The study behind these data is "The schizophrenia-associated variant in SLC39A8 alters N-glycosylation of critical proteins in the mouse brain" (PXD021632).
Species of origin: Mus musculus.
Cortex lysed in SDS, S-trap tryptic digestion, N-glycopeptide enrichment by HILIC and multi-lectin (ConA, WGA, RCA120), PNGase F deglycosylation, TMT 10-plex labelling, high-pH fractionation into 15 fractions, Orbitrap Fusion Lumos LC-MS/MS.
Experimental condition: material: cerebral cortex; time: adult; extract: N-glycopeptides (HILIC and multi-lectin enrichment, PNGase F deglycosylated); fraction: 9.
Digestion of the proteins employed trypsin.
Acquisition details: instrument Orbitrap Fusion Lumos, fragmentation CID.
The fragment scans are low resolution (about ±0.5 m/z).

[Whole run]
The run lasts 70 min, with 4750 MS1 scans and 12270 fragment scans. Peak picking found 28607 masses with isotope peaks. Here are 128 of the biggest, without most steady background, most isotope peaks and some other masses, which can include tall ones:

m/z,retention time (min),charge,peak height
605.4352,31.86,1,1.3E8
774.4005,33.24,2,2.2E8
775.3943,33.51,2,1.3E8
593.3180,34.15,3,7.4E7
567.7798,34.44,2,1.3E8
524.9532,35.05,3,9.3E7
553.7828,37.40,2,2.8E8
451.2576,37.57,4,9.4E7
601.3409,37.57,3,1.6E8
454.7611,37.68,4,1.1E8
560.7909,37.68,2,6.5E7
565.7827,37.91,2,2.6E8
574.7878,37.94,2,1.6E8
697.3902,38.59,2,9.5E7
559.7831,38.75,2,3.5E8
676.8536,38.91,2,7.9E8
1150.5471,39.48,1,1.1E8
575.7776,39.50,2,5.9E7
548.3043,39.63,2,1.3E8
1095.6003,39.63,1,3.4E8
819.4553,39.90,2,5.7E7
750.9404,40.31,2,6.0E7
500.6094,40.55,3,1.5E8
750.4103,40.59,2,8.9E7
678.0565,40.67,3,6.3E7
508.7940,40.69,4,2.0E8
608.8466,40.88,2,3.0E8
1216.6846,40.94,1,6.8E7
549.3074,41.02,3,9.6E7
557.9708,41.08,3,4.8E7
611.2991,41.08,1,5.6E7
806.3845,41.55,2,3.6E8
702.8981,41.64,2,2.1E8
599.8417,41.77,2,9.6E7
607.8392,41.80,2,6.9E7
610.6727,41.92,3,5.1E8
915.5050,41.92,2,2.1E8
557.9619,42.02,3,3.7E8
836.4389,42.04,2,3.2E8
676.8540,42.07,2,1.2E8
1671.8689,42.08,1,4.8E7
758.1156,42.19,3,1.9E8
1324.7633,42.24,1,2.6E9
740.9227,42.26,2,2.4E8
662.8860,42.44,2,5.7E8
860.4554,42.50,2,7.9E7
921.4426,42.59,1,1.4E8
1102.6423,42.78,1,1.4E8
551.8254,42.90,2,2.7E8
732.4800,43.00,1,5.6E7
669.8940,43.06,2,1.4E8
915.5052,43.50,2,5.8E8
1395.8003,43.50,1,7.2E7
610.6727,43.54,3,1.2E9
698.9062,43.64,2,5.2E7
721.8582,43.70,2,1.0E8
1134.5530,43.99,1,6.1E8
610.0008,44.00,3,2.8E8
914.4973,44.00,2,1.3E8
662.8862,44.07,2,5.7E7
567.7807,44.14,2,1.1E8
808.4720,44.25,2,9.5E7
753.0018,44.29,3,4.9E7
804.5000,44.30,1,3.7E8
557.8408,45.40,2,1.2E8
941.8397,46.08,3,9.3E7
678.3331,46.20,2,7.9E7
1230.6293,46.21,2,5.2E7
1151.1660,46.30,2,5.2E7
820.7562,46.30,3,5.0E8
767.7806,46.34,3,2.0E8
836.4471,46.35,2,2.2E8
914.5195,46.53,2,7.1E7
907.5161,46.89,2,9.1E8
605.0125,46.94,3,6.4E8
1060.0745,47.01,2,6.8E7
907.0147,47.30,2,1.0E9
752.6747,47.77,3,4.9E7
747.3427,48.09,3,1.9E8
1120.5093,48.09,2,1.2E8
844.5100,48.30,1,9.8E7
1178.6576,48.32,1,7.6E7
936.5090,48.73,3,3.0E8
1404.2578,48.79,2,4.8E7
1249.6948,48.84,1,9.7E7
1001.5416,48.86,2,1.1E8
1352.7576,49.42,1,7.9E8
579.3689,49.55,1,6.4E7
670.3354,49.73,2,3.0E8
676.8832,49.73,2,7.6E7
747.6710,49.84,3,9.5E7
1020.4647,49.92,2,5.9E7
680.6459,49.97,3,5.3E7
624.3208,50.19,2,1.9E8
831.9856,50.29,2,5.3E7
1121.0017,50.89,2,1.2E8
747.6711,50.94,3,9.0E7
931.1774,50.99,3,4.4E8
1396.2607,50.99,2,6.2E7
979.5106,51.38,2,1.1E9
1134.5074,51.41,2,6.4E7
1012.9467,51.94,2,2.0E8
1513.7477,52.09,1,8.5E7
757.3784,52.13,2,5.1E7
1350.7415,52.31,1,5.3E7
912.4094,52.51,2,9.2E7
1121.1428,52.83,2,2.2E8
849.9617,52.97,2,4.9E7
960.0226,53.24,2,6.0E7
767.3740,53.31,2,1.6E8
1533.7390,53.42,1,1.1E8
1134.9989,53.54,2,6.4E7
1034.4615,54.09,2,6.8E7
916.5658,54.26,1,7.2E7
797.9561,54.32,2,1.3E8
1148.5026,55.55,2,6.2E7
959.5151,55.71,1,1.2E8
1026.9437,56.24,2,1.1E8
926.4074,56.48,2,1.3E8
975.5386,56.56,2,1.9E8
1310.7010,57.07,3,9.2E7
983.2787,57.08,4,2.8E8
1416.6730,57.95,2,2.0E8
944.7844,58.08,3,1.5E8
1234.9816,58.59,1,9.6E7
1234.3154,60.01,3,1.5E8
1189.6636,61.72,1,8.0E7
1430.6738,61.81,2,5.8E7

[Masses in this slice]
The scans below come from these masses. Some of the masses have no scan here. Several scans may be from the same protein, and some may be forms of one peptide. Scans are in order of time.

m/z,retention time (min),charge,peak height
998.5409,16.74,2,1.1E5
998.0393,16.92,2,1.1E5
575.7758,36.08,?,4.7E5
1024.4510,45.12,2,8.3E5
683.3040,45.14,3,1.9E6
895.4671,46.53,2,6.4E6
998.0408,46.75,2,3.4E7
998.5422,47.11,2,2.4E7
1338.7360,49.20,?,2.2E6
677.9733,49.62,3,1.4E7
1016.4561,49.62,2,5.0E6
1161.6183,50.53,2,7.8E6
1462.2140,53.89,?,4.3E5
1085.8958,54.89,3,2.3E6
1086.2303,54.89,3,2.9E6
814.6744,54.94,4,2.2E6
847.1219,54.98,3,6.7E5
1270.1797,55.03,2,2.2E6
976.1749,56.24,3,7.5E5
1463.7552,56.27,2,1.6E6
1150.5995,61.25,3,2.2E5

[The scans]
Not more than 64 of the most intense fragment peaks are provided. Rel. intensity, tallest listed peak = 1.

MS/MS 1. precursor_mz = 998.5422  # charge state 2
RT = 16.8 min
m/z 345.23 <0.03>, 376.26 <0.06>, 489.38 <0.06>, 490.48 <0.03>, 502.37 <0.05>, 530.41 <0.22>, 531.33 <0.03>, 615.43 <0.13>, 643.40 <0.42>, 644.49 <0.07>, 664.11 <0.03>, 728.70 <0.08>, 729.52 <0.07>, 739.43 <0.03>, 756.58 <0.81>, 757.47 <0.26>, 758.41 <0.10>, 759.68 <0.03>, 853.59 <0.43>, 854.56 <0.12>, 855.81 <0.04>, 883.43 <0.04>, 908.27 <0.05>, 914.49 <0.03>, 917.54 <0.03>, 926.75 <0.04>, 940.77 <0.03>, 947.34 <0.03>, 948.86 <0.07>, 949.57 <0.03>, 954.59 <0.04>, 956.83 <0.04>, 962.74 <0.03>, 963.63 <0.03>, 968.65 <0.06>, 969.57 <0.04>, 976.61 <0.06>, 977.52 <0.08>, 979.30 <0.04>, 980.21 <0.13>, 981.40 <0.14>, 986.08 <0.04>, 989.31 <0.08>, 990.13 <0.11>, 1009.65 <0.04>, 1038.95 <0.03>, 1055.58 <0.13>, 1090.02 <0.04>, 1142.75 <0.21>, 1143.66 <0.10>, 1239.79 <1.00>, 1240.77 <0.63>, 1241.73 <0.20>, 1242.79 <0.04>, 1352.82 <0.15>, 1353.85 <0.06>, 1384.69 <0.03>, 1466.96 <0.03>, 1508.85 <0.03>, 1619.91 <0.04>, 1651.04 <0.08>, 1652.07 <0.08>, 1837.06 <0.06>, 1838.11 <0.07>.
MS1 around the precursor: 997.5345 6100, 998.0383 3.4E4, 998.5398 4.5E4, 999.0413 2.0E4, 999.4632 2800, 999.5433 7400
Peptide candidates:
1. (tmt)-DGQLLPSSN(deam)YSNIK(tmt) isolated at M+1 | 0.90
Protein: Neural cell adhesion molecule 1 (Ncam1, P13595)
Fragment ions: 345.23: b1, 376.26: y1, 489.38: y2, 502.37: a3, 530.41: b3, 531.33: b3+i, 615.43: a4, 643.40: b4, 644.49: b4+i, 728.70: a5, 739.43: b5-NH3, 756.58: b5, 757.47: b5+i, 853.59: y5 or b6, 940.77: b7, 968.65: y6, 969.57: y6+i, 989.31: parent-H2O(2+), 1009.65: b8-H2O, 1055.58: y7, 1142.75: y8 or b9, 1239.79: y9, 1240.77: y9+i, 1352.82: y10, 1353.85: y10+i, 1619.91: b13, 1651.04: y13, 1652.07: y13+i

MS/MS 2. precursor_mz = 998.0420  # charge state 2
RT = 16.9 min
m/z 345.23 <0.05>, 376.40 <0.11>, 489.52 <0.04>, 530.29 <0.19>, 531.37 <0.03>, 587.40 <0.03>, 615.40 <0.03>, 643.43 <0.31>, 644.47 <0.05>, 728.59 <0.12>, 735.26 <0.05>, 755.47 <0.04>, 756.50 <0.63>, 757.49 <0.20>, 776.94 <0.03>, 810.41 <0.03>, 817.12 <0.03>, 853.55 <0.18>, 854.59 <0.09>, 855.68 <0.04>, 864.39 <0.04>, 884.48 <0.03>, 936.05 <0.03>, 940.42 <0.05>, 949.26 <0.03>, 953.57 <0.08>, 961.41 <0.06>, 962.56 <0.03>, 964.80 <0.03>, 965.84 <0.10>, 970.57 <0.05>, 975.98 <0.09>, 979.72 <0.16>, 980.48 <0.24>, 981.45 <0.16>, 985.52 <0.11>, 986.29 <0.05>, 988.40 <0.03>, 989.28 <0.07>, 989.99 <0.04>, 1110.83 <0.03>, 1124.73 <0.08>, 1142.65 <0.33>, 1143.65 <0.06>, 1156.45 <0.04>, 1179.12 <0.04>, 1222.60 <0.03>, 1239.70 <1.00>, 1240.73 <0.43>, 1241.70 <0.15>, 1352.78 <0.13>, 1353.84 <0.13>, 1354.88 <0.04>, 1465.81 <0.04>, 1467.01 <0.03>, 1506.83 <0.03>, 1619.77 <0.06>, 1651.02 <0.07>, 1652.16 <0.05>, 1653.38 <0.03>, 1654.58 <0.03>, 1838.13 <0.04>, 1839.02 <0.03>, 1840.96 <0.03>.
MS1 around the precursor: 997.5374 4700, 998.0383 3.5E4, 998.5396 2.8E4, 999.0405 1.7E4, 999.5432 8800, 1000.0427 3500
Peptide candidates:
1. (tmt)-DGQLLPSSNYSN(deam)IK(tmt) | 0.70
2. (tmt)-DGQLLPSSN(deam)YSNIK(tmt) | 0.25
The peaks do not settle the modification site.
Protein: Neural cell adhesion molecule 1 (Ncam1, P13595)
Fragment ions, assuming the first: 345.23: b1, 376.40: y1, 489.52: y2, 530.29: b3, 531.37: b3+i, 587.40: y3-NH3, 615.40: a4, 643.43: b4, 644.47: b4+i, 728.59: a5, 756.50: b5, 757.49: b5+i, 853.55: b6, 989.28: parent-H2O(2+), 1142.65: y8, 1143.65: y8+i, 1222.60: y9-NH3, 1239.70: y9, 1240.73: y9+i, 1352.78: y10, 1353.84: y10+i, 1465.81: y11, 1467.01: y11+i, 1506.83: b12, 1619.77: b13, 1651.02: y13, 1652.16: y13+i

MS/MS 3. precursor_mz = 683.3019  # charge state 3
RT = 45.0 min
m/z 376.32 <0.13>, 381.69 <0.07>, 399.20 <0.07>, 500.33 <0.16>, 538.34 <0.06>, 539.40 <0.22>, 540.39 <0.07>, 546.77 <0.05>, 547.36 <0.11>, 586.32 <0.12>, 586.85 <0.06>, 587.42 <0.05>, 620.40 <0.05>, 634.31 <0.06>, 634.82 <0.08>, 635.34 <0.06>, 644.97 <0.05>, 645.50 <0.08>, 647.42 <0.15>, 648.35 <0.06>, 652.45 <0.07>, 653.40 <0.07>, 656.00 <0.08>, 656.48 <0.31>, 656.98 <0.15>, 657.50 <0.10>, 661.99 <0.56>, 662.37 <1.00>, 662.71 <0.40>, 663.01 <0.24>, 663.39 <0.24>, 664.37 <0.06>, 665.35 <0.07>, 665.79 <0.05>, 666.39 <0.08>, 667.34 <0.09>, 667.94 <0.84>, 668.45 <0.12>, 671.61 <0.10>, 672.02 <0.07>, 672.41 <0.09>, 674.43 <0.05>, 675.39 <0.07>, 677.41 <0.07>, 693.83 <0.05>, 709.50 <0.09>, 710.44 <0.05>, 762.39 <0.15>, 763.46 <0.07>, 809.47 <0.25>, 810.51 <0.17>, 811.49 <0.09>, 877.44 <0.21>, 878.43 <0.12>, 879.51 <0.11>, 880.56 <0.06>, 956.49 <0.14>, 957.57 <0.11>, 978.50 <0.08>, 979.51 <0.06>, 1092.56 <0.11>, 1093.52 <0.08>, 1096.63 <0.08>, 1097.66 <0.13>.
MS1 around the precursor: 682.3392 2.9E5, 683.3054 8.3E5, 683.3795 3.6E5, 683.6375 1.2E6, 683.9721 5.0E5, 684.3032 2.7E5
Peptide candidates:
1. (tmt)-SMVDFM(ox)NTDN(deam)FTSHR | 0.95
Protein: Noelin (Olfm1, O88998)
Fragment ions: 381.69: y6(2+), 399.20: y3, 500.33: y4, 546.77: y9(2+), 547.36: b3, 586.32: b8(2+), 620.40: y10(2+), 634.82: b9-H2O(2+), 647.42: y5, 648.35: y5+i, 662.37: b4, 693.83: y11(2+), 762.39: y6, 763.46: y6+i, 809.47: b5, 877.44: y7, 878.43: y7+i, 956.49: b6, 978.50: y8, 979.51: y8+i, 1092.56: y9, 1093.52: y9+i

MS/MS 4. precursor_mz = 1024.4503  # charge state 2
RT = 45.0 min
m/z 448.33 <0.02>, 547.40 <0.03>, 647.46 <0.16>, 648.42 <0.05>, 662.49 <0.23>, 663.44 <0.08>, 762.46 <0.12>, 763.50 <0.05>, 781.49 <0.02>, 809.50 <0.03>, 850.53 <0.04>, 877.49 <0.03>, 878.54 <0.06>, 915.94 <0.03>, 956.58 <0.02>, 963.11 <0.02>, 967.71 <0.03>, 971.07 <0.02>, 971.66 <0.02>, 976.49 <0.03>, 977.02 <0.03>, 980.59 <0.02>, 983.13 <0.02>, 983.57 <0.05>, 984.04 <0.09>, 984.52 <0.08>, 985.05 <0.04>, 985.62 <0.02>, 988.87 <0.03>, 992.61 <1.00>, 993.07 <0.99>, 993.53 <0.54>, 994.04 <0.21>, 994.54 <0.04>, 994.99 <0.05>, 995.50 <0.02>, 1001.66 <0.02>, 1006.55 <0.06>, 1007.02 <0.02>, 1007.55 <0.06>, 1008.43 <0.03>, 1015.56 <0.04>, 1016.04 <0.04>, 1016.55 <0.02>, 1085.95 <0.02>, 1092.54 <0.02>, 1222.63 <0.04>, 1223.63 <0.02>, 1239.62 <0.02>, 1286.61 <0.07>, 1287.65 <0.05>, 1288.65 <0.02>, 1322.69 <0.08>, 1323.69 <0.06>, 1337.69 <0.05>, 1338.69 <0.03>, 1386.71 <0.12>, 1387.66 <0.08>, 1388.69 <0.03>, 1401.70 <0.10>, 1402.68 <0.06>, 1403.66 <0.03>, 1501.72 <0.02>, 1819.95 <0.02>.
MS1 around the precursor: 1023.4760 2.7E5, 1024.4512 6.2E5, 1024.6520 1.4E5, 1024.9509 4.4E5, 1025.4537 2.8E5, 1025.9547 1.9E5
Same neutral mass as scan 3, in a different charge state and at about the same time. Recurring here: that scan's b3, b4, b5, b6, y5, y6, y7 and y9.
Peptide candidates:
1. (tmt)-SMVDFM(ox)NTDN(deam)FTSHR | 0.98
Protein: Noelin (Olfm1, O88998)
Fragment ions: 448.33: b2, 547.40: b3, 647.46: y5, 648.42: y5+i, 662.49: b4, 663.44: b4+i, 762.46: y6, 763.50: y6+i, 781.49: a5, 809.50: b5, 877.49: y7, 956.58: b6, 1015.56: parent-H2O(2+), 1092.54: y9, 1222.63: y10-NH3, 1223.63: y10-NH3+i, 1239.62: y10, 1286.61: b9, 1287.65: b9+i, 1386.71: y11, 1387.66: y11+i, 1401.70: b10, 1402.68: b10+i, 1501.72: y12

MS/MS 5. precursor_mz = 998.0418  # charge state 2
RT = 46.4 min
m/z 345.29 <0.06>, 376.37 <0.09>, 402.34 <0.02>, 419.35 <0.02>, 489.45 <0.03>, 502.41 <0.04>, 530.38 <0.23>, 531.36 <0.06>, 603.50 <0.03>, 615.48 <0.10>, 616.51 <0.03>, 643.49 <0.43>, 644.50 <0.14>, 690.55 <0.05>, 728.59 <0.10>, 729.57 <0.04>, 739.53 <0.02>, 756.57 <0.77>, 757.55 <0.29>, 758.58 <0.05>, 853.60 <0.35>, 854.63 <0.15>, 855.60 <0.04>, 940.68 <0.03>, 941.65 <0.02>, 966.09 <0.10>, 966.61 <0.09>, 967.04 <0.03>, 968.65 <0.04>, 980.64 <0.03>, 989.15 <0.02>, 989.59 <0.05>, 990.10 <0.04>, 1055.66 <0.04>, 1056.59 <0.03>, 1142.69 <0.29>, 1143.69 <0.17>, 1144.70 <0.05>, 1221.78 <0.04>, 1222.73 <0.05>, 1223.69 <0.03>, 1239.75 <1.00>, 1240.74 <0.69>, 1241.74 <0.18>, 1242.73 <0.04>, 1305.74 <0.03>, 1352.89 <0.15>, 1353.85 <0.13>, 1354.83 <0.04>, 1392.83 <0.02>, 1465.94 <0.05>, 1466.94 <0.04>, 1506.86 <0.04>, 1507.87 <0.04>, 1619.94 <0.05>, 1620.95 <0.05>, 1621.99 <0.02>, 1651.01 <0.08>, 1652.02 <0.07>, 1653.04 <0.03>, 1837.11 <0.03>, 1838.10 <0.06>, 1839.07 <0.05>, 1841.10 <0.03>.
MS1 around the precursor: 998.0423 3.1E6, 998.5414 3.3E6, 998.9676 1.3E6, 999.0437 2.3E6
Peptide candidates:
1. (tmt)-DGQLLPSSN(deam)YSNIK(tmt) | 0.95
Protein: Neural cell adhesion molecule 1 (Ncam1, P13595)
Fragment ions: 345.29: b1, 376.37: y1, 402.34: b2, 489.45: y2, 502.41: a3, 530.38: b3, 531.36: b3+i, 603.50: y3, 615.48: a4, 643.49: b4, 644.50: b4+i, 690.55: y4, 728.59: a5, 739.53: b5-NH3, 756.57: b5, 757.55: b5+i, 853.60: y5 or b6, 940.68: b7, 941.65: b7+i, 968.65: y6, 989.15: parent-H2O(2+), 1055.66: y7, 1056.59: y7+i, 1142.69: y8 or b9, 1221.78: y9-H2O, 1222.73: y9-NH3, 1223.69: y9-NH3+i, 1239.75: y9, 1240.74: y9+i, 1305.74: b10, 1352.89: y10, 1353.85: y10+i, 1392.83: b11, 1465.94: y11, 1466.94: y11+i, 1506.86: b12, 1507.87: b12+i, 1619.94: b13, 1620.95: b13+i, 1651.01: y13, 1652.02: y13+i

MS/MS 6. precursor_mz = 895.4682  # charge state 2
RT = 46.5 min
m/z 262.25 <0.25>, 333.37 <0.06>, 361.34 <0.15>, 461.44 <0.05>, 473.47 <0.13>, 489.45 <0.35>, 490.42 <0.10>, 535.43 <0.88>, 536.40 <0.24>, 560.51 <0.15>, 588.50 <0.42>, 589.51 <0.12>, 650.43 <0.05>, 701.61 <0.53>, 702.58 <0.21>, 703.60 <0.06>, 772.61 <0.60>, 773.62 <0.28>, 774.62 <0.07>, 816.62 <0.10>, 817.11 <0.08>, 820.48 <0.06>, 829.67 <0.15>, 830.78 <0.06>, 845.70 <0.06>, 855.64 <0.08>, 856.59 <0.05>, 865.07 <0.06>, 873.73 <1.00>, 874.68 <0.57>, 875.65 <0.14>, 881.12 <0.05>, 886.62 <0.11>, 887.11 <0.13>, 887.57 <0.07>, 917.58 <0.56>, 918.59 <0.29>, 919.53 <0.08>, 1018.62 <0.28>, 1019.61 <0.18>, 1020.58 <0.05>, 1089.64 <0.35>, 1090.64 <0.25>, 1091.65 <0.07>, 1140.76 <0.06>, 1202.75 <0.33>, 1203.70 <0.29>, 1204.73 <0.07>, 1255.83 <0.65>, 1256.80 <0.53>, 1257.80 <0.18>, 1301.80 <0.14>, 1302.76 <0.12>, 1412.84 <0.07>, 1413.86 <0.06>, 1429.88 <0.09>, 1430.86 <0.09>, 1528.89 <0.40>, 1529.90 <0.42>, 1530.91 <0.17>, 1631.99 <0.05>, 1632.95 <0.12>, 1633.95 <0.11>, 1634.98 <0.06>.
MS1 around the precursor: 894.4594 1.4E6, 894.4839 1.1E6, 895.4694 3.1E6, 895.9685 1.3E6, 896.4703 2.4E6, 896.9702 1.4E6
Peptide candidates:
1. (tmt)-MQVLATPGLN(deam)GTDSR | 0.99
Protein: Adenylate cyclase type 3 (Adcy3, Q8VHH7)
Fragment ions: 262.25: y2, 333.37: a1, 361.34: b1, 461.44: a2, 489.45: b2, 490.42: b2+i, 535.43: y5, 536.40: y5+i, 560.51: a3, 588.50: b3, 589.51: b3+i, 650.43: y6, 701.61: b4, 702.58: b4+i, 772.61: b5, 773.62: b5+i, 820.48: y8, 845.70: a6, 855.64: b6-H2O, 873.73: b6, 874.68: b6+i, 886.62: parent-H2O(2+), 917.58: y9, 918.59: y9+i, 1018.62: y10, 1019.61: y10+i, 1089.64: y11, 1090.64: y11+i, 1140.76: b9, 1202.75: y12, 1203.70: y12+i, 1255.83: b10, 1256.80: b10+i, 1301.80: y13, 1302.76: y13+i, 1412.84: y14-NH3, 1413.86: b12, 1429.88: y14, 1430.86: y14+i, 1528.89: b13, 1529.90: b13+i

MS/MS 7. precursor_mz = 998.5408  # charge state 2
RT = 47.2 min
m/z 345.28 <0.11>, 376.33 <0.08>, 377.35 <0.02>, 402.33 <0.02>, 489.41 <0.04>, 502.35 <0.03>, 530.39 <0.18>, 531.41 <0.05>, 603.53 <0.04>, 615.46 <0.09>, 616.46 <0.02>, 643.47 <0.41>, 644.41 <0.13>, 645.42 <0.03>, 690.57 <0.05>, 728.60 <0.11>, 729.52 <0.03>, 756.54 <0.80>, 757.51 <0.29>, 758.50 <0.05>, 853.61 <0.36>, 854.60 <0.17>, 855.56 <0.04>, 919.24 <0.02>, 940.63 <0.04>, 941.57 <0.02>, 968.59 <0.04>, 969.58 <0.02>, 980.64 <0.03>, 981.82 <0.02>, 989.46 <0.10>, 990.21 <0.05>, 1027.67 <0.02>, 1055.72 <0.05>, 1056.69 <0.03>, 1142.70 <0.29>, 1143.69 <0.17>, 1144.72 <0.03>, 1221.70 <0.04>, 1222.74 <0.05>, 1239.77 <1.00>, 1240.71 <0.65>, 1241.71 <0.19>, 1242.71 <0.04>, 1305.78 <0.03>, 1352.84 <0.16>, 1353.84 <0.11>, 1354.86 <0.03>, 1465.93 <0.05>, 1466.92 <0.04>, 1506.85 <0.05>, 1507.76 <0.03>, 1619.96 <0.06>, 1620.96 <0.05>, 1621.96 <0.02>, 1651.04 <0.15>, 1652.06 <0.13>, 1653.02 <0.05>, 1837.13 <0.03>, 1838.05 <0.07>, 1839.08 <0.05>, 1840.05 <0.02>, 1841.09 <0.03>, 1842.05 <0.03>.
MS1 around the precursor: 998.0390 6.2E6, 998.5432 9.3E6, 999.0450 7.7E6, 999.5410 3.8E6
Peptide candidates:
1. (tmt)-DGQLLPSSN(deam)YSNIK(tmt) isolated at M+1 | 0.90
Protein: Neural cell adhesion molecule 1 (Ncam1, P13595)
Fragment ions: 345.28: b1, 376.33: y1, 377.35: y1+i, 402.33: b2, 489.41: y2, 502.35: a3, 530.39: b3, 531.41: b3+i, 603.53: y3, 615.46: a4, 643.47: b4, 644.41: b4+i, 690.57: y4, 728.60: a5, 756.54: b5, 757.51: b5+i, 853.61: y5 or b6, 940.63: b7, 941.57: b7+i, 968.59: y6, 969.58: y6+i, 989.46: parent-H2O(2+), 1027.67: b8, 1055.72: y7, 1056.69: y7+i, 1142.70: y8 or b9, 1221.70: y9-H2O, 1222.74: y9-NH3, 1239.77: y9, 1240.71: y9+i, 1305.78: b10, 1352.84: y10, 1353.84: y10+i, 1465.93: y11, 1466.92: y11+i, 1506.85: b12, 1507.76: b12+i, 1619.96: b13, 1620.96: b13+i, 1651.04: y13, 1652.06: y13+i

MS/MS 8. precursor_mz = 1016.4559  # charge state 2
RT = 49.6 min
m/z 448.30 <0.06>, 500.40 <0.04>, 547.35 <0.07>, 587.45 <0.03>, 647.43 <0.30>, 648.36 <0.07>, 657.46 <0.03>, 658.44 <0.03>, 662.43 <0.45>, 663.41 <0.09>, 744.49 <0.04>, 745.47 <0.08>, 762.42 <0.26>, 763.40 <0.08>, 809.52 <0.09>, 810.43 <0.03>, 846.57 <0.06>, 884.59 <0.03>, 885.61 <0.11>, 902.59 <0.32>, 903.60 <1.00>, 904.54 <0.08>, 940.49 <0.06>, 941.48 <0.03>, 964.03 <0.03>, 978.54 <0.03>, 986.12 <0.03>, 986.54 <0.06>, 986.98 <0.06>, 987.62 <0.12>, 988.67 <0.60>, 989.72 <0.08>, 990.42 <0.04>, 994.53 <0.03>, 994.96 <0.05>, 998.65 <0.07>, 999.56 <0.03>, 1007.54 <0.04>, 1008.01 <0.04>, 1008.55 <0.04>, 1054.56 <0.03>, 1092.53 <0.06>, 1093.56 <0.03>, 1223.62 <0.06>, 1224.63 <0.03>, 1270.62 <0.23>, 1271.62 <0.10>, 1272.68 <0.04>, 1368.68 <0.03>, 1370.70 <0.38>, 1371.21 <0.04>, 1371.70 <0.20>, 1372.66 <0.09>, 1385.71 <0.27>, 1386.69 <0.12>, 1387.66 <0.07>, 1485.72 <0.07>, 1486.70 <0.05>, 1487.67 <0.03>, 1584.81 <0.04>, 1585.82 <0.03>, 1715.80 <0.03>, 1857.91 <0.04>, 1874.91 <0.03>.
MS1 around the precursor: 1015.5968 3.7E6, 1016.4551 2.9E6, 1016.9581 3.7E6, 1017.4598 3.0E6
Compared with scan 3, this peptide measures about 15.99 Da lighter. Shared peaks include that scan's b3, b4, b5, y4, y5, y6, y8 and y9. Shifted by that mass: that scan's b6 to 940.49.
Peptide candidates:
1. (tmt)-SMVDFMNTDN(deam)FTSHR | 0.99
Protein: Noelin (Olfm1, O88998)
Fragment ions: 448.30: b2, 500.40: y4, 547.35: b3, 647.43: y5, 648.36: y5+i, 662.43: b4, 663.41: b4+i, 744.49: y6-H2O, 745.47: y6-NH3, 762.42: y6, 763.40: y6+i, 809.52: b5, 810.43: b5+i, 940.49: b6, 941.48: b6+i, 978.54: y8, 1007.54: parent-H2O(2+), 1054.56: b7, 1092.53: y9, 1093.56: y9+i, 1223.62: y10, 1224.63: y10+i, 1270.62: b9, 1271.62: b9+i, 1368.68: b10-NH3, 1370.70: y11, 1385.71: b10, 1386.69: b10+i, 1485.72: y12, 1486.70: y12+i, 1584.81: y13, 1585.82: y13+i, 1715.80: y14, 1857.91: b14

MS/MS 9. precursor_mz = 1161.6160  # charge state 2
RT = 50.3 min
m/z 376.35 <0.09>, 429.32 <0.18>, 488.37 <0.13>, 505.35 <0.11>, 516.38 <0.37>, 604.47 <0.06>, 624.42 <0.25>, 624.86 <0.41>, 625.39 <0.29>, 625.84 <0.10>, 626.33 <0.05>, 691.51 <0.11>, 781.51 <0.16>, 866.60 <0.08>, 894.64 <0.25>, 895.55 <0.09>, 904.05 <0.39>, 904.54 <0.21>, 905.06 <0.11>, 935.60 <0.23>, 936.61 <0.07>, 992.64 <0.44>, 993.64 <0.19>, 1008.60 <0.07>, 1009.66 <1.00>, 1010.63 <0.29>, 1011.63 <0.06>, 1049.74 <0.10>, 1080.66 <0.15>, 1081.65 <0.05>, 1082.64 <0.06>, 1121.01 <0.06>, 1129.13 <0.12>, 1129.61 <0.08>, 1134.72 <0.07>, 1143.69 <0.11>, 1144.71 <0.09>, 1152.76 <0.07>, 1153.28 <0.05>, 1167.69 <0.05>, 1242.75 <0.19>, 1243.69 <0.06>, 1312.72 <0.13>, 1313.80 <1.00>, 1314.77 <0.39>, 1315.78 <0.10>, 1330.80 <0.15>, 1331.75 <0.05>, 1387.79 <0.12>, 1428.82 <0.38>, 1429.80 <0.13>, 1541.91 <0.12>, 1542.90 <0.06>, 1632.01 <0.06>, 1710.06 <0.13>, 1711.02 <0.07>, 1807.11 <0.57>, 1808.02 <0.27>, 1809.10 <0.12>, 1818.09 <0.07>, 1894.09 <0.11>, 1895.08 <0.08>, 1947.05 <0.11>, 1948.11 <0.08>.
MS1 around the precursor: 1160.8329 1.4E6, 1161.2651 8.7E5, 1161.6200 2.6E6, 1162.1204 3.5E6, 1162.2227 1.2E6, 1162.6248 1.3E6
Peptide candidates:
1. (tmt)-AQSPPAIN(deam)ASYGPFSVEK(tmt) | 0.98
Protein: Transmembrane protein 132B (Tmem132b, F7BAB2)
Fragment ions: 376.35: y1, 429.32: b2, 488.37: a3 or y2-NH3, 505.35: y2, 516.38: b3, 604.47: y3, 691.51: y4, 781.51: b6, 866.60: a7, 894.64: b7, 895.55: b7+i, 904.05: y15(2+), 935.60: y6, 936.61: y6+i, 992.64: y7, 993.64: y7+i, 1009.66: b8, 1010.63: b8+i, 1080.66: b9, 1081.65: b9+i, 1152.76: parent-H2O(2+), 1167.69: b10, 1242.75: y9, 1243.69: y9+i, 1312.72: b11-H2O, 1313.80: y10, 1314.77: y10+i, 1330.80: b11, 1331.75: b11+i, 1387.79: b12, 1428.82: y11, 1429.80: y11+i, 1541.91: y12, 1542.90: y12+i, 1632.01: b14, 1710.06: y14, 1711.02: y14+i, 1807.11: y15, 1808.02: y15+i, 1818.09: b16, 1894.09: y16, 1895.08: y16+i, 1947.05: b17, 1948.11: b17+i

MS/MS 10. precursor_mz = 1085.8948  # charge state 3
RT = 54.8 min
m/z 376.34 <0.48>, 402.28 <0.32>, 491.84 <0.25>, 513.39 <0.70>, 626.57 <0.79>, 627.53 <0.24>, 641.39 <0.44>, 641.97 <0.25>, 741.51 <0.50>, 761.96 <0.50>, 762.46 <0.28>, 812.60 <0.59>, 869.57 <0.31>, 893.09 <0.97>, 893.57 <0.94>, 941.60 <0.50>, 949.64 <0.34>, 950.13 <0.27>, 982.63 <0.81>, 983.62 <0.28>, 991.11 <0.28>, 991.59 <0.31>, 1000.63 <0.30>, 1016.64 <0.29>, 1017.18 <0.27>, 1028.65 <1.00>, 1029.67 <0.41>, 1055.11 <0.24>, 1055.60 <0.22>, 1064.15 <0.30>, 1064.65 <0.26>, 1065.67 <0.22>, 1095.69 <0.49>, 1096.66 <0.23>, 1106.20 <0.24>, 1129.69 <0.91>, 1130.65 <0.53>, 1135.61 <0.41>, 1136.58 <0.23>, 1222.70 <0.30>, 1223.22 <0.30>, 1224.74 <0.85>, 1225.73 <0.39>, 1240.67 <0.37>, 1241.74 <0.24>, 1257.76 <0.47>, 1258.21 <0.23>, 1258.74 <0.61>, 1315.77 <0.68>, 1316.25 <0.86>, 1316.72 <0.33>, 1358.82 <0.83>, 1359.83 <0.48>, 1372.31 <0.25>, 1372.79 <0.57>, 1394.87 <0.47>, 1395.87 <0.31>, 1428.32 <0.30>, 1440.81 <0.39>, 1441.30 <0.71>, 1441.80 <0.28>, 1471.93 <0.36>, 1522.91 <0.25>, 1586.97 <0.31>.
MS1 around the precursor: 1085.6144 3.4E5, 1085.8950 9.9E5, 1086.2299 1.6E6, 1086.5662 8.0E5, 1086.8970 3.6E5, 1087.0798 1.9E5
Peptide candidates:
1. (tmt)-GDTHTQILEGLQFN(deam)LTQTSEADIHK(tmt) | 0.75
2. (tmt)-GDTHTQILEGLQ(deam)FNLTQTSEADIHK(tmt) | 0.10
The peaks do not settle the modification site.
Protein: Alpha-1-antitrypsin 1-1 (Serpina1a, P07758) (or a close relative)
Fragment ions, assuming the first: 376.34: y1, 402.28: b2, 491.84: b7(2+), 513.39: y2, 626.57: y3, 627.53: y3+i, 641.39: b10(2+), 741.51: y4 or b5, 761.96: b12(2+), 812.60: y5, 869.57: b6, 893.09: b14(2+), 941.60: y6, 949.64: b15(2+), 982.63: b7, 983.62: b7+i, 991.11: b16-H2O(2+), 1016.64: y16(2+), 1028.65: y7, 1029.67: y7+i, 1055.11: b17-H2O(2+), 1064.15: b17(2+), 1095.69: b8, 1096.66: b8+i, 1129.69: y8, 1130.65: y8+i, 1222.70: b20(2+), 1224.74: b9, 1225.73: b9+i, 1257.76: y9, 1258.21: y20(2+) or b21(2+), 1315.77: b22(2+), 1358.82: y10, 1359.83: y10+i, 1372.31: b23(2+), 1394.87: b11, 1395.87: b11+i, 1440.81: b24(2+), 1471.93: y11, 1522.91: b12, 1586.97: y12

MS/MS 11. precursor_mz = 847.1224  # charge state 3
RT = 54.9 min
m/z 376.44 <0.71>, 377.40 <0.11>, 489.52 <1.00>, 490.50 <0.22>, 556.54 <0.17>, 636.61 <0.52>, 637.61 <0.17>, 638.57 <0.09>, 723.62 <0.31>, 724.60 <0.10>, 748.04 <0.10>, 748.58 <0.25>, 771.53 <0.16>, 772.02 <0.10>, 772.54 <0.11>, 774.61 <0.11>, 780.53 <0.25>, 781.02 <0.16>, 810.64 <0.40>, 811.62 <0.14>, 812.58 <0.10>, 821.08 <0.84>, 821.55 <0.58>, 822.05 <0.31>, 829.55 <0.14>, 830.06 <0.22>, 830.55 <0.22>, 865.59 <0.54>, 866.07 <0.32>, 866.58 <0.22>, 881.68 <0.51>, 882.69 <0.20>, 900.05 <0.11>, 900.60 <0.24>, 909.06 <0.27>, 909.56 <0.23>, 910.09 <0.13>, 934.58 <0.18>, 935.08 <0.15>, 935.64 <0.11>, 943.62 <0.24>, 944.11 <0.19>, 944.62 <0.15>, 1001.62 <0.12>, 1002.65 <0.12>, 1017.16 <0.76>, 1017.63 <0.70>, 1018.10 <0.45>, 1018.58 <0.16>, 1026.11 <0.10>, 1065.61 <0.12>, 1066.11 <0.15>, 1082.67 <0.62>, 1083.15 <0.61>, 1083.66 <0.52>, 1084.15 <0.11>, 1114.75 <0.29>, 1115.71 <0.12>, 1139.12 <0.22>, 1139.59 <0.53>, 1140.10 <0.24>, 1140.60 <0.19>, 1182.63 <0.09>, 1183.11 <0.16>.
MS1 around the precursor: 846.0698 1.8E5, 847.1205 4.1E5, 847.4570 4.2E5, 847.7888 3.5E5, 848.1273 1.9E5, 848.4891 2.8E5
Peptide candidates:
1. (tmt)-NVITN(deam)QTLNN(deam)DTVASSFLK(tmt) | 0.20
2. (tmt)-NVITN(deam)QTLN(deam)NDTVASSFLK(tmt) | 0.20
3. (tmt)-NVITNQ(deam)TLNN(deam)DTVASSFLK(tmt) | 0.15
4. (tmt)-NVITNQ(deam)TLN(deam)NDTVASSFLK(tmt) | 0.10
The peaks do not settle the modification site.
Protein: Hephaestin (Heph, Q9Z0Z4), if the peptide is right
Fragment ions, assuming the first: 376.44: y1, 377.40: y1+i, 489.52: y2, 490.50: y2+i, 556.54: b3, 636.61: y3, 637.61: y3+i, 723.62: y4, 724.60: y4+i, 771.53: b12-H2O(2+), 780.53: b12(2+), 810.64: y5, 811.62: y5+i, 830.06: b13(2+), 865.59: b14(2+), 881.68: y6, 882.69: y6+i, 900.05: b15-H2O(2+), 900.60: b6, 909.06: b15(2+), 943.62: b16-H2O(2+), 1001.62: b7, 1017.16: b17-H2O(2+), 1026.11: b17(2+), 1082.67: b18(2+), 1114.75: b8, 1115.71: b8+i

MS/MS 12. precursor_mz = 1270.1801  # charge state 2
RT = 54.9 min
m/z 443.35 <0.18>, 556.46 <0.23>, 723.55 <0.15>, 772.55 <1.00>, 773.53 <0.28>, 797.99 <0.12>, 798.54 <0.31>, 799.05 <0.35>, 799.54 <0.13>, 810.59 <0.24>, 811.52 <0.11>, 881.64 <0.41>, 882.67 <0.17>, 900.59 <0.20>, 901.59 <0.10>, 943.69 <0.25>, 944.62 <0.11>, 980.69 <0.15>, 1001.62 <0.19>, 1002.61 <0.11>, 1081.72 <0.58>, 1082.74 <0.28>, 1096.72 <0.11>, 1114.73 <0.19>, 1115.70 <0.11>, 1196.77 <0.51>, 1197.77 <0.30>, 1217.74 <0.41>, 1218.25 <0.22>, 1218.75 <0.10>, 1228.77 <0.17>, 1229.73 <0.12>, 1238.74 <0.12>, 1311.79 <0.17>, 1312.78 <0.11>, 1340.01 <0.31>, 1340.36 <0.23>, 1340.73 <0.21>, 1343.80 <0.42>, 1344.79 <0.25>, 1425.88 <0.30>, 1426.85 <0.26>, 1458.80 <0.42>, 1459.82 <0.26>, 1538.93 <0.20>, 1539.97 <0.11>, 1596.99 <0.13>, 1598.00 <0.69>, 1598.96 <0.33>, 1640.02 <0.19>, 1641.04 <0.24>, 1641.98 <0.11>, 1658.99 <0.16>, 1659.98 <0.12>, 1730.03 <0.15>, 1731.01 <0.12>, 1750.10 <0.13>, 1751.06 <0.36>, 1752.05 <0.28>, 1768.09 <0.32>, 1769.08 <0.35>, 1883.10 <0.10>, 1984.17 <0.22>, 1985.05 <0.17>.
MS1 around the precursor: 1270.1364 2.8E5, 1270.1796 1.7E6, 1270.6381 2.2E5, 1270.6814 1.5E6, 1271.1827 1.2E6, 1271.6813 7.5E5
Peptide candidates:
1. (tmt)-NVITN(deam)QTLNN(deam)DTVASSFLK(tmt) | 0.95
Protein: Hephaestin (Heph, Q9Z0Z4)
Fragment ions: 443.35: b2, 556.46: b3, 723.55: y4, 772.55: b5, 773.53: b5+i, 810.59: y5, 811.52: y5+i, 881.64: y6, 900.59: b6, 901.59: b6+i, 980.69: y7, 1001.62: b7, 1002.61: b7+i, 1081.72: y8, 1082.74: y8+i, 1096.72: b8-H2O, 1114.73: b8, 1115.70: b8+i, 1196.77: y9, 1197.77: y9+i, 1228.77: b9, 1229.73: b9+i, 1311.79: y10, 1312.78: y10+i, 1343.80: b10, 1344.79: b10+i, 1425.88: y11, 1426.85: y11+i, 1458.80: b11, 1459.82: b11+i, 1538.93: y12, 1539.97: y12+i, 1640.02: y13, 1658.99: b13, 1659.98: b13+i, 1730.03: b14, 1731.01: b14+i, 1750.10: y14-H2O, 1768.09: y14, 1769.08: y14+i, 1883.10: y15, 1984.17: y16, 1985.05: y16+i

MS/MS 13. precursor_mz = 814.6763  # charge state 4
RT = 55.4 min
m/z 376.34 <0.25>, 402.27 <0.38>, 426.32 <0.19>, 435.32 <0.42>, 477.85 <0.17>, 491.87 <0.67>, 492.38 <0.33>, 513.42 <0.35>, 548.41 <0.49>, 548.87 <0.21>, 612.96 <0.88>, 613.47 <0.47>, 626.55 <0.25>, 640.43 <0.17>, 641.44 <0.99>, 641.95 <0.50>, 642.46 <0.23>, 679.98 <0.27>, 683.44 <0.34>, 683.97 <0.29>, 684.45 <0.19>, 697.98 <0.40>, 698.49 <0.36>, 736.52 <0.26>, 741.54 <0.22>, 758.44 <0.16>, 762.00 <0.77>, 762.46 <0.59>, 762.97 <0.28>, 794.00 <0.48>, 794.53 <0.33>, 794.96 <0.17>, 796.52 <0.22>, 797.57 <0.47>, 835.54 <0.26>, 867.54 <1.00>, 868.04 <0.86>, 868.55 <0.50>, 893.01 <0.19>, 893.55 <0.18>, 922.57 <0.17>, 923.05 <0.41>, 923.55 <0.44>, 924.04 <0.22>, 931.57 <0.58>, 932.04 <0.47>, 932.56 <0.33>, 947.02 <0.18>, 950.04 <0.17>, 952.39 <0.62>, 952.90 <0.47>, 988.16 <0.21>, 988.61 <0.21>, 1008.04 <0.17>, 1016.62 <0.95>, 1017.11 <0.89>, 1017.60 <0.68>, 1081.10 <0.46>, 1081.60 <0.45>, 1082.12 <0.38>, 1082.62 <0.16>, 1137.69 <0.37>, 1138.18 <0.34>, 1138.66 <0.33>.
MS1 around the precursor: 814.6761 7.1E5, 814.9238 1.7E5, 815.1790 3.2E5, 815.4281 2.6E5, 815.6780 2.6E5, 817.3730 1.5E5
Peptide candidates:
1. (tmt)-GDTHTQILEGLQFN(deam)LTQTSEADIHK(tmt) | 0.95
Protein: Alpha-1-antitrypsin 1-1 (Serpina1a, P07758) (or a close relative)
Fragment ions: 376.34: y1, 402.27: b2, 435.32: b6(2+), 491.87: b7(2+), 513.42: y2, 548.41: b8(2+), 612.96: b9(2+), 626.55: y3, 640.43: b4, 641.44: b10(2+), 679.98: y10(2+), 697.98: b11(2+), 736.52: y11(2+), 741.54: y4, 762.00: b12(2+), 794.00: y12(2+), 796.52: y19(3+), 835.54: b13(2+), 867.54: y13(2+), 893.01: b14(2+), 922.57: y14-H2O(2+), 931.57: y14(2+), 952.39: y23(3+), 988.16: y15(2+), 1016.62: y16(2+), 1081.10: y17(2+), 1137.69: y18(2+)

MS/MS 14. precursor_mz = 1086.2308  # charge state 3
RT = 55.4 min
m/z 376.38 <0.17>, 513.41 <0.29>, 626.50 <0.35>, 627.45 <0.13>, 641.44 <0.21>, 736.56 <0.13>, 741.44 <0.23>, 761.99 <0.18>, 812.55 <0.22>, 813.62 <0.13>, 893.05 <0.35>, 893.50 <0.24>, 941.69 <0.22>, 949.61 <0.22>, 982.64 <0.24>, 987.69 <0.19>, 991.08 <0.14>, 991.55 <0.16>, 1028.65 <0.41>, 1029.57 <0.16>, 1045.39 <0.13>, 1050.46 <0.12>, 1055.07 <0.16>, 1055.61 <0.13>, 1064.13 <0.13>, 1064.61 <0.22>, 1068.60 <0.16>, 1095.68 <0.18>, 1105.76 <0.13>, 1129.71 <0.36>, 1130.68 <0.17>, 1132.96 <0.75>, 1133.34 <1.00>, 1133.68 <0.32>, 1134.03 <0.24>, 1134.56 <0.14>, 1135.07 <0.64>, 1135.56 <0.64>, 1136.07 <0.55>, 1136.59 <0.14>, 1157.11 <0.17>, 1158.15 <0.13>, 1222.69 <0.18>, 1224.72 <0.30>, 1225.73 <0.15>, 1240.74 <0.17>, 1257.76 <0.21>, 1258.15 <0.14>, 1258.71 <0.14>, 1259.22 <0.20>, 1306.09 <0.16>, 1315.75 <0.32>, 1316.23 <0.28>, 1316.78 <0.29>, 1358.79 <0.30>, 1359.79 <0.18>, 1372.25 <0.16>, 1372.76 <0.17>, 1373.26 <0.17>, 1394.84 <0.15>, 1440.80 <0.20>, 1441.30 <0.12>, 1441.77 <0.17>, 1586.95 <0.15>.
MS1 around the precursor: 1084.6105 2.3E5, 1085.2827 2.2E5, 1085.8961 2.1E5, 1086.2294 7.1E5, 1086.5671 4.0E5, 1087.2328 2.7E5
Peptide candidates:
1. (tmt)-GDTHTQILEGLQFN(deam)LTQTSEADIHK(tmt) isolated at M+1 | 0.85
Protein: Alpha-1-antitrypsin 1-1 (Serpina1a, P07758) (or a close relative)
Fragment ions: 376.38: y1, 513.41: y2, 626.50: y3, 627.45: y3+i, 641.44: b10(2+), 736.56: y11(2+), 741.44: b5 or y4, 761.99: b12(2+), 812.55: y5, 813.62: y5+i, 893.05: b14(2+), 941.69: y6, 949.61: b15(2+), 982.64: b7, 1028.65: y7, 1029.57: y7+i, 1055.07: b17-H2O(2+), 1064.13: b17(2+), 1095.68: b8, 1105.76: b18-H2O(2+), 1129.71: y8, 1130.68: y8+i, 1222.69: b20(2+), 1224.72: b9, 1225.73: b9+i, 1240.74: y9-NH3, 1257.76: y9, 1258.15: y20(2+) or b21(2+), 1315.75: b22(2+), 1358.79: y10, 1359.79: y10+i, 1372.25: b23(2+), 1394.84: b11, 1440.80: b24(2+), 1586.95: y12

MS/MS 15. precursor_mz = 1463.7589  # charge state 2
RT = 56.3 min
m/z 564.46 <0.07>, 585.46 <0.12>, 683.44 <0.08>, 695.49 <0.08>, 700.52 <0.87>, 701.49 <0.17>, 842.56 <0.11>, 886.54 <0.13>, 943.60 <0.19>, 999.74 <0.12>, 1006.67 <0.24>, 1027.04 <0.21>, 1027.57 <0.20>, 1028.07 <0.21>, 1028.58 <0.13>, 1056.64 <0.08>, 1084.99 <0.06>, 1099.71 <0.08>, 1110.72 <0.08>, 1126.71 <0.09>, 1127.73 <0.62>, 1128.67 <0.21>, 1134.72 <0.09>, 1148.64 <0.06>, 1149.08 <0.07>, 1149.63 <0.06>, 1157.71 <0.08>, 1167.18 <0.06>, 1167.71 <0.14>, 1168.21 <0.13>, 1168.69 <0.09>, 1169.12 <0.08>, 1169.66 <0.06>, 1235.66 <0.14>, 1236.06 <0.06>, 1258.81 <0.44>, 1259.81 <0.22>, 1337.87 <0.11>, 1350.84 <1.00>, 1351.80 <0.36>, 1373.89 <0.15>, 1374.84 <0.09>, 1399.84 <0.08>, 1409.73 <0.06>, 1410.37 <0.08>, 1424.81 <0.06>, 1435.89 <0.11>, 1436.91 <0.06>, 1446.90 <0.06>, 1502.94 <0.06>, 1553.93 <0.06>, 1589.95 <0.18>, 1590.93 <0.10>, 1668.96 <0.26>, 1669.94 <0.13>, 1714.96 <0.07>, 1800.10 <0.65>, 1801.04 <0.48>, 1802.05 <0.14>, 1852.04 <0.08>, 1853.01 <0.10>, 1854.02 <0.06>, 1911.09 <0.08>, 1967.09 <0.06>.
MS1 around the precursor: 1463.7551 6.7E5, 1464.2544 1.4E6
Peptide candidates:
1. (tmt)-QLNN(deam)GELQPLSEN(deam)TTLTFMSTK(tmt) | 0.95
Protein: Vascular cell adhesion protein 1 (Vcam1, P29533)
Fragment ions: 564.46: y3, 585.46: b3, 683.44: b4-NH3, 695.49: y4, 700.52: b4, 701.49: b4+i, 842.56: y5, 886.54: b6, 943.60: y6, 999.74: b7, 1056.64: y7, 1099.71: a8, 1110.72: b8-NH3, 1127.73: b8, 1128.67: b8+i, 1157.71: y8, 1258.81: y9, 1259.81: y9+i, 1337.87: b10, 1373.89: y10, 1374.84: y10+i, 1424.81: b11, 1502.94: y11, 1553.93: b12, 1589.95: y12, 1590.93: y12+i, 1668.96: b13, 1669.94: b13+i, 1800.10: y14, 1801.04: y14+i, 1853.01: b15-H2O, 1911.09: y15-NH3, 1967.09: b16-NH3

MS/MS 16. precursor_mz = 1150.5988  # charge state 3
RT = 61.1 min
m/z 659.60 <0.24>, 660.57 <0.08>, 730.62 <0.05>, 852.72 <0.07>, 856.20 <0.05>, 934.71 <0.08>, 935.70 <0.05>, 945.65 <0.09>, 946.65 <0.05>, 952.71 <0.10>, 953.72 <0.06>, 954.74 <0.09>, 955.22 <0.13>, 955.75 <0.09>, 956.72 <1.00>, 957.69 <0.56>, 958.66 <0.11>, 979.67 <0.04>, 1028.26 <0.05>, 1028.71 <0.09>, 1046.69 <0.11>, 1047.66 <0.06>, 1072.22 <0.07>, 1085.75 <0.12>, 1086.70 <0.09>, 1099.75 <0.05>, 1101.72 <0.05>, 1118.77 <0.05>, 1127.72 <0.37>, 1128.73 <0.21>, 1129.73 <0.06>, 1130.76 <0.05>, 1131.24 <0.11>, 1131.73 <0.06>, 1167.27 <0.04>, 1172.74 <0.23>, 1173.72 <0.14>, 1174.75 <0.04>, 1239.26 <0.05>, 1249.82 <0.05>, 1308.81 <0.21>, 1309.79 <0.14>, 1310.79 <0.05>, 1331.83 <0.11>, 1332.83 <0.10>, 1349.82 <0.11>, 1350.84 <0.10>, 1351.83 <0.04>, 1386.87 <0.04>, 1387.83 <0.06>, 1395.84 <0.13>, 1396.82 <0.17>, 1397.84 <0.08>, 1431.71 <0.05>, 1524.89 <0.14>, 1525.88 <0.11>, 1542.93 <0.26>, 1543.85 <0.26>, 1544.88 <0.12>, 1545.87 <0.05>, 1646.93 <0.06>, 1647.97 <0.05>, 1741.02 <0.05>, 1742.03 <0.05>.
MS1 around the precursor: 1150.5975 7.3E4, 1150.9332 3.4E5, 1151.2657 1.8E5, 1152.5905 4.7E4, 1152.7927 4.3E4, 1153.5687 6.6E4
Peptide candidates:
1. (tmt)-ETQEN(deam)LTVYSFPTPLLTLSEPEAPEGK(tmt) | 0.70
2. (tmt)-ETQ(deam)ENLTVYSFPTPLLTLSEPEAPEGK(tmt) | 0.20
The peaks do not settle the modification site.
Protein: Intercellular adhesion molecule 5 (Icam5, Q60625)
Fragment ions, assuming the first: 659.60: y4, 660.57: y4+i, 730.62: y5, 945.65: b6, 946.65: b6+i, 954.74: y16(2+), 956.72: y7, 957.69: y7+i, 1028.26: y17(2+), 1046.69: b7, 1047.66: b7+i, 1085.75: y8, 1086.70: y8+i, 1127.72: b8-H2O, 1172.74: y9, 1173.72: y9+i, 1308.81: b9, 1386.87: y11, 1395.84: b10, 1524.89: b11-H2O, 1542.93: b11, 1543.85: b11+i, 1741.02: b13, 1742.03: b13+i

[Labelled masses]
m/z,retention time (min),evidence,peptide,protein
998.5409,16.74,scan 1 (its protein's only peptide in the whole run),(tmt)-DGQLLPSSN(deam)YSNIK(tmt) isolated at M+1,Ncam1 (rests on one peptide)
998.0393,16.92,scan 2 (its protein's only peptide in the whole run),(tmt)-DGQLLPSSNYSN(deam)IK(tmt) (site uncertain),Ncam1 (rests on one peptide)
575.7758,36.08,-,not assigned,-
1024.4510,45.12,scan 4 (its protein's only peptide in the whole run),(tmt)-SMVDFM(ox)NTDN(deam)FTSHR,Olfm1 (rests on one peptide)
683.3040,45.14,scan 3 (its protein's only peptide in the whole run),(tmt)-SMVDFM(ox)NTDN(deam)FTSHR,Olfm1 (rests on one peptide)
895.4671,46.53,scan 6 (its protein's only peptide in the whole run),(tmt)-MQVLATPGLN(deam)GTDSR,Adcy3 (rests on one peptide)
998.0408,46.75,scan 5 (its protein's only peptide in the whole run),(tmt)-DGQLLPSSN(deam)YSNIK(tmt),Ncam1 (rests on one peptide)
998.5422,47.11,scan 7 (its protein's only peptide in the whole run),(tmt)-DGQLLPSSN(deam)YSNIK(tmt) isolated at M+1,Ncam1 (rests on one peptide)
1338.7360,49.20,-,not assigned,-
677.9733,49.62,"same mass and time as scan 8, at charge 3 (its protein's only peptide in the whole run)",(tmt)-SMVDFMNTDN(deam)FTSHR,Olfm1 (rests on one peptide)
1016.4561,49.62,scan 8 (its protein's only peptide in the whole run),(tmt)-SMVDFMNTDN(deam)FTSHR,Olfm1 (rests on one peptide)
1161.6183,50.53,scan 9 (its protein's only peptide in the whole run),(tmt)-AQSPPAIN(deam)ASYGPFSVEK(tmt),Tmem132b (rests on one peptide)
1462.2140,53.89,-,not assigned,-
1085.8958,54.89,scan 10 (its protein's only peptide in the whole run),(tmt)-GDTHTQILEGLQFN(deam)LTQTSEADIHK(tmt) (site uncertain),Serpina1a (or a close relative) (rests on one peptide)
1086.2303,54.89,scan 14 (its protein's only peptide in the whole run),(tmt)-GDTHTQILEGLQFN(deam)LTQTSEADIHK(tmt) isolated at M+1,Serpina1a (or a close relative) (rests on one peptide)
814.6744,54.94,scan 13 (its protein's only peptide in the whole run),(tmt)-GDTHTQILEGLQFN(deam)LTQTSEADIHK(tmt),Serpina1a (or a close relative) (rests on one peptide)
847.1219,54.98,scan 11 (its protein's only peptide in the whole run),(tmt)-NVITN(deam)QTLNN(deam)DTVASSFLK(tmt) (only a guess),"Heph, if the peptide is right (rests on one peptide)"
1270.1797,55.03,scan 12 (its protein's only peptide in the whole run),(tmt)-NVITN(deam)QTLNN(deam)DTVASSFLK(tmt),Heph (rests on one peptide)
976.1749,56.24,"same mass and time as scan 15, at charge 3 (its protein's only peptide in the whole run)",(tmt)-QLNN(deam)GELQPLSEN(deam)TTLTFMSTK(tmt),Vcam1 (rests on one peptide)
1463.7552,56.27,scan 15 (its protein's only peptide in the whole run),(tmt)-QLNN(deam)GELQPLSEN(deam)TTLTFMSTK(tmt),Vcam1 (rests on one peptide)
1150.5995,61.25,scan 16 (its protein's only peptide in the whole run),(tmt)-ETQEN(deam)LTVYSFPTPLLTLSEPEAPEGK(tmt) (site uncertain),Icam5 (rests on one peptide)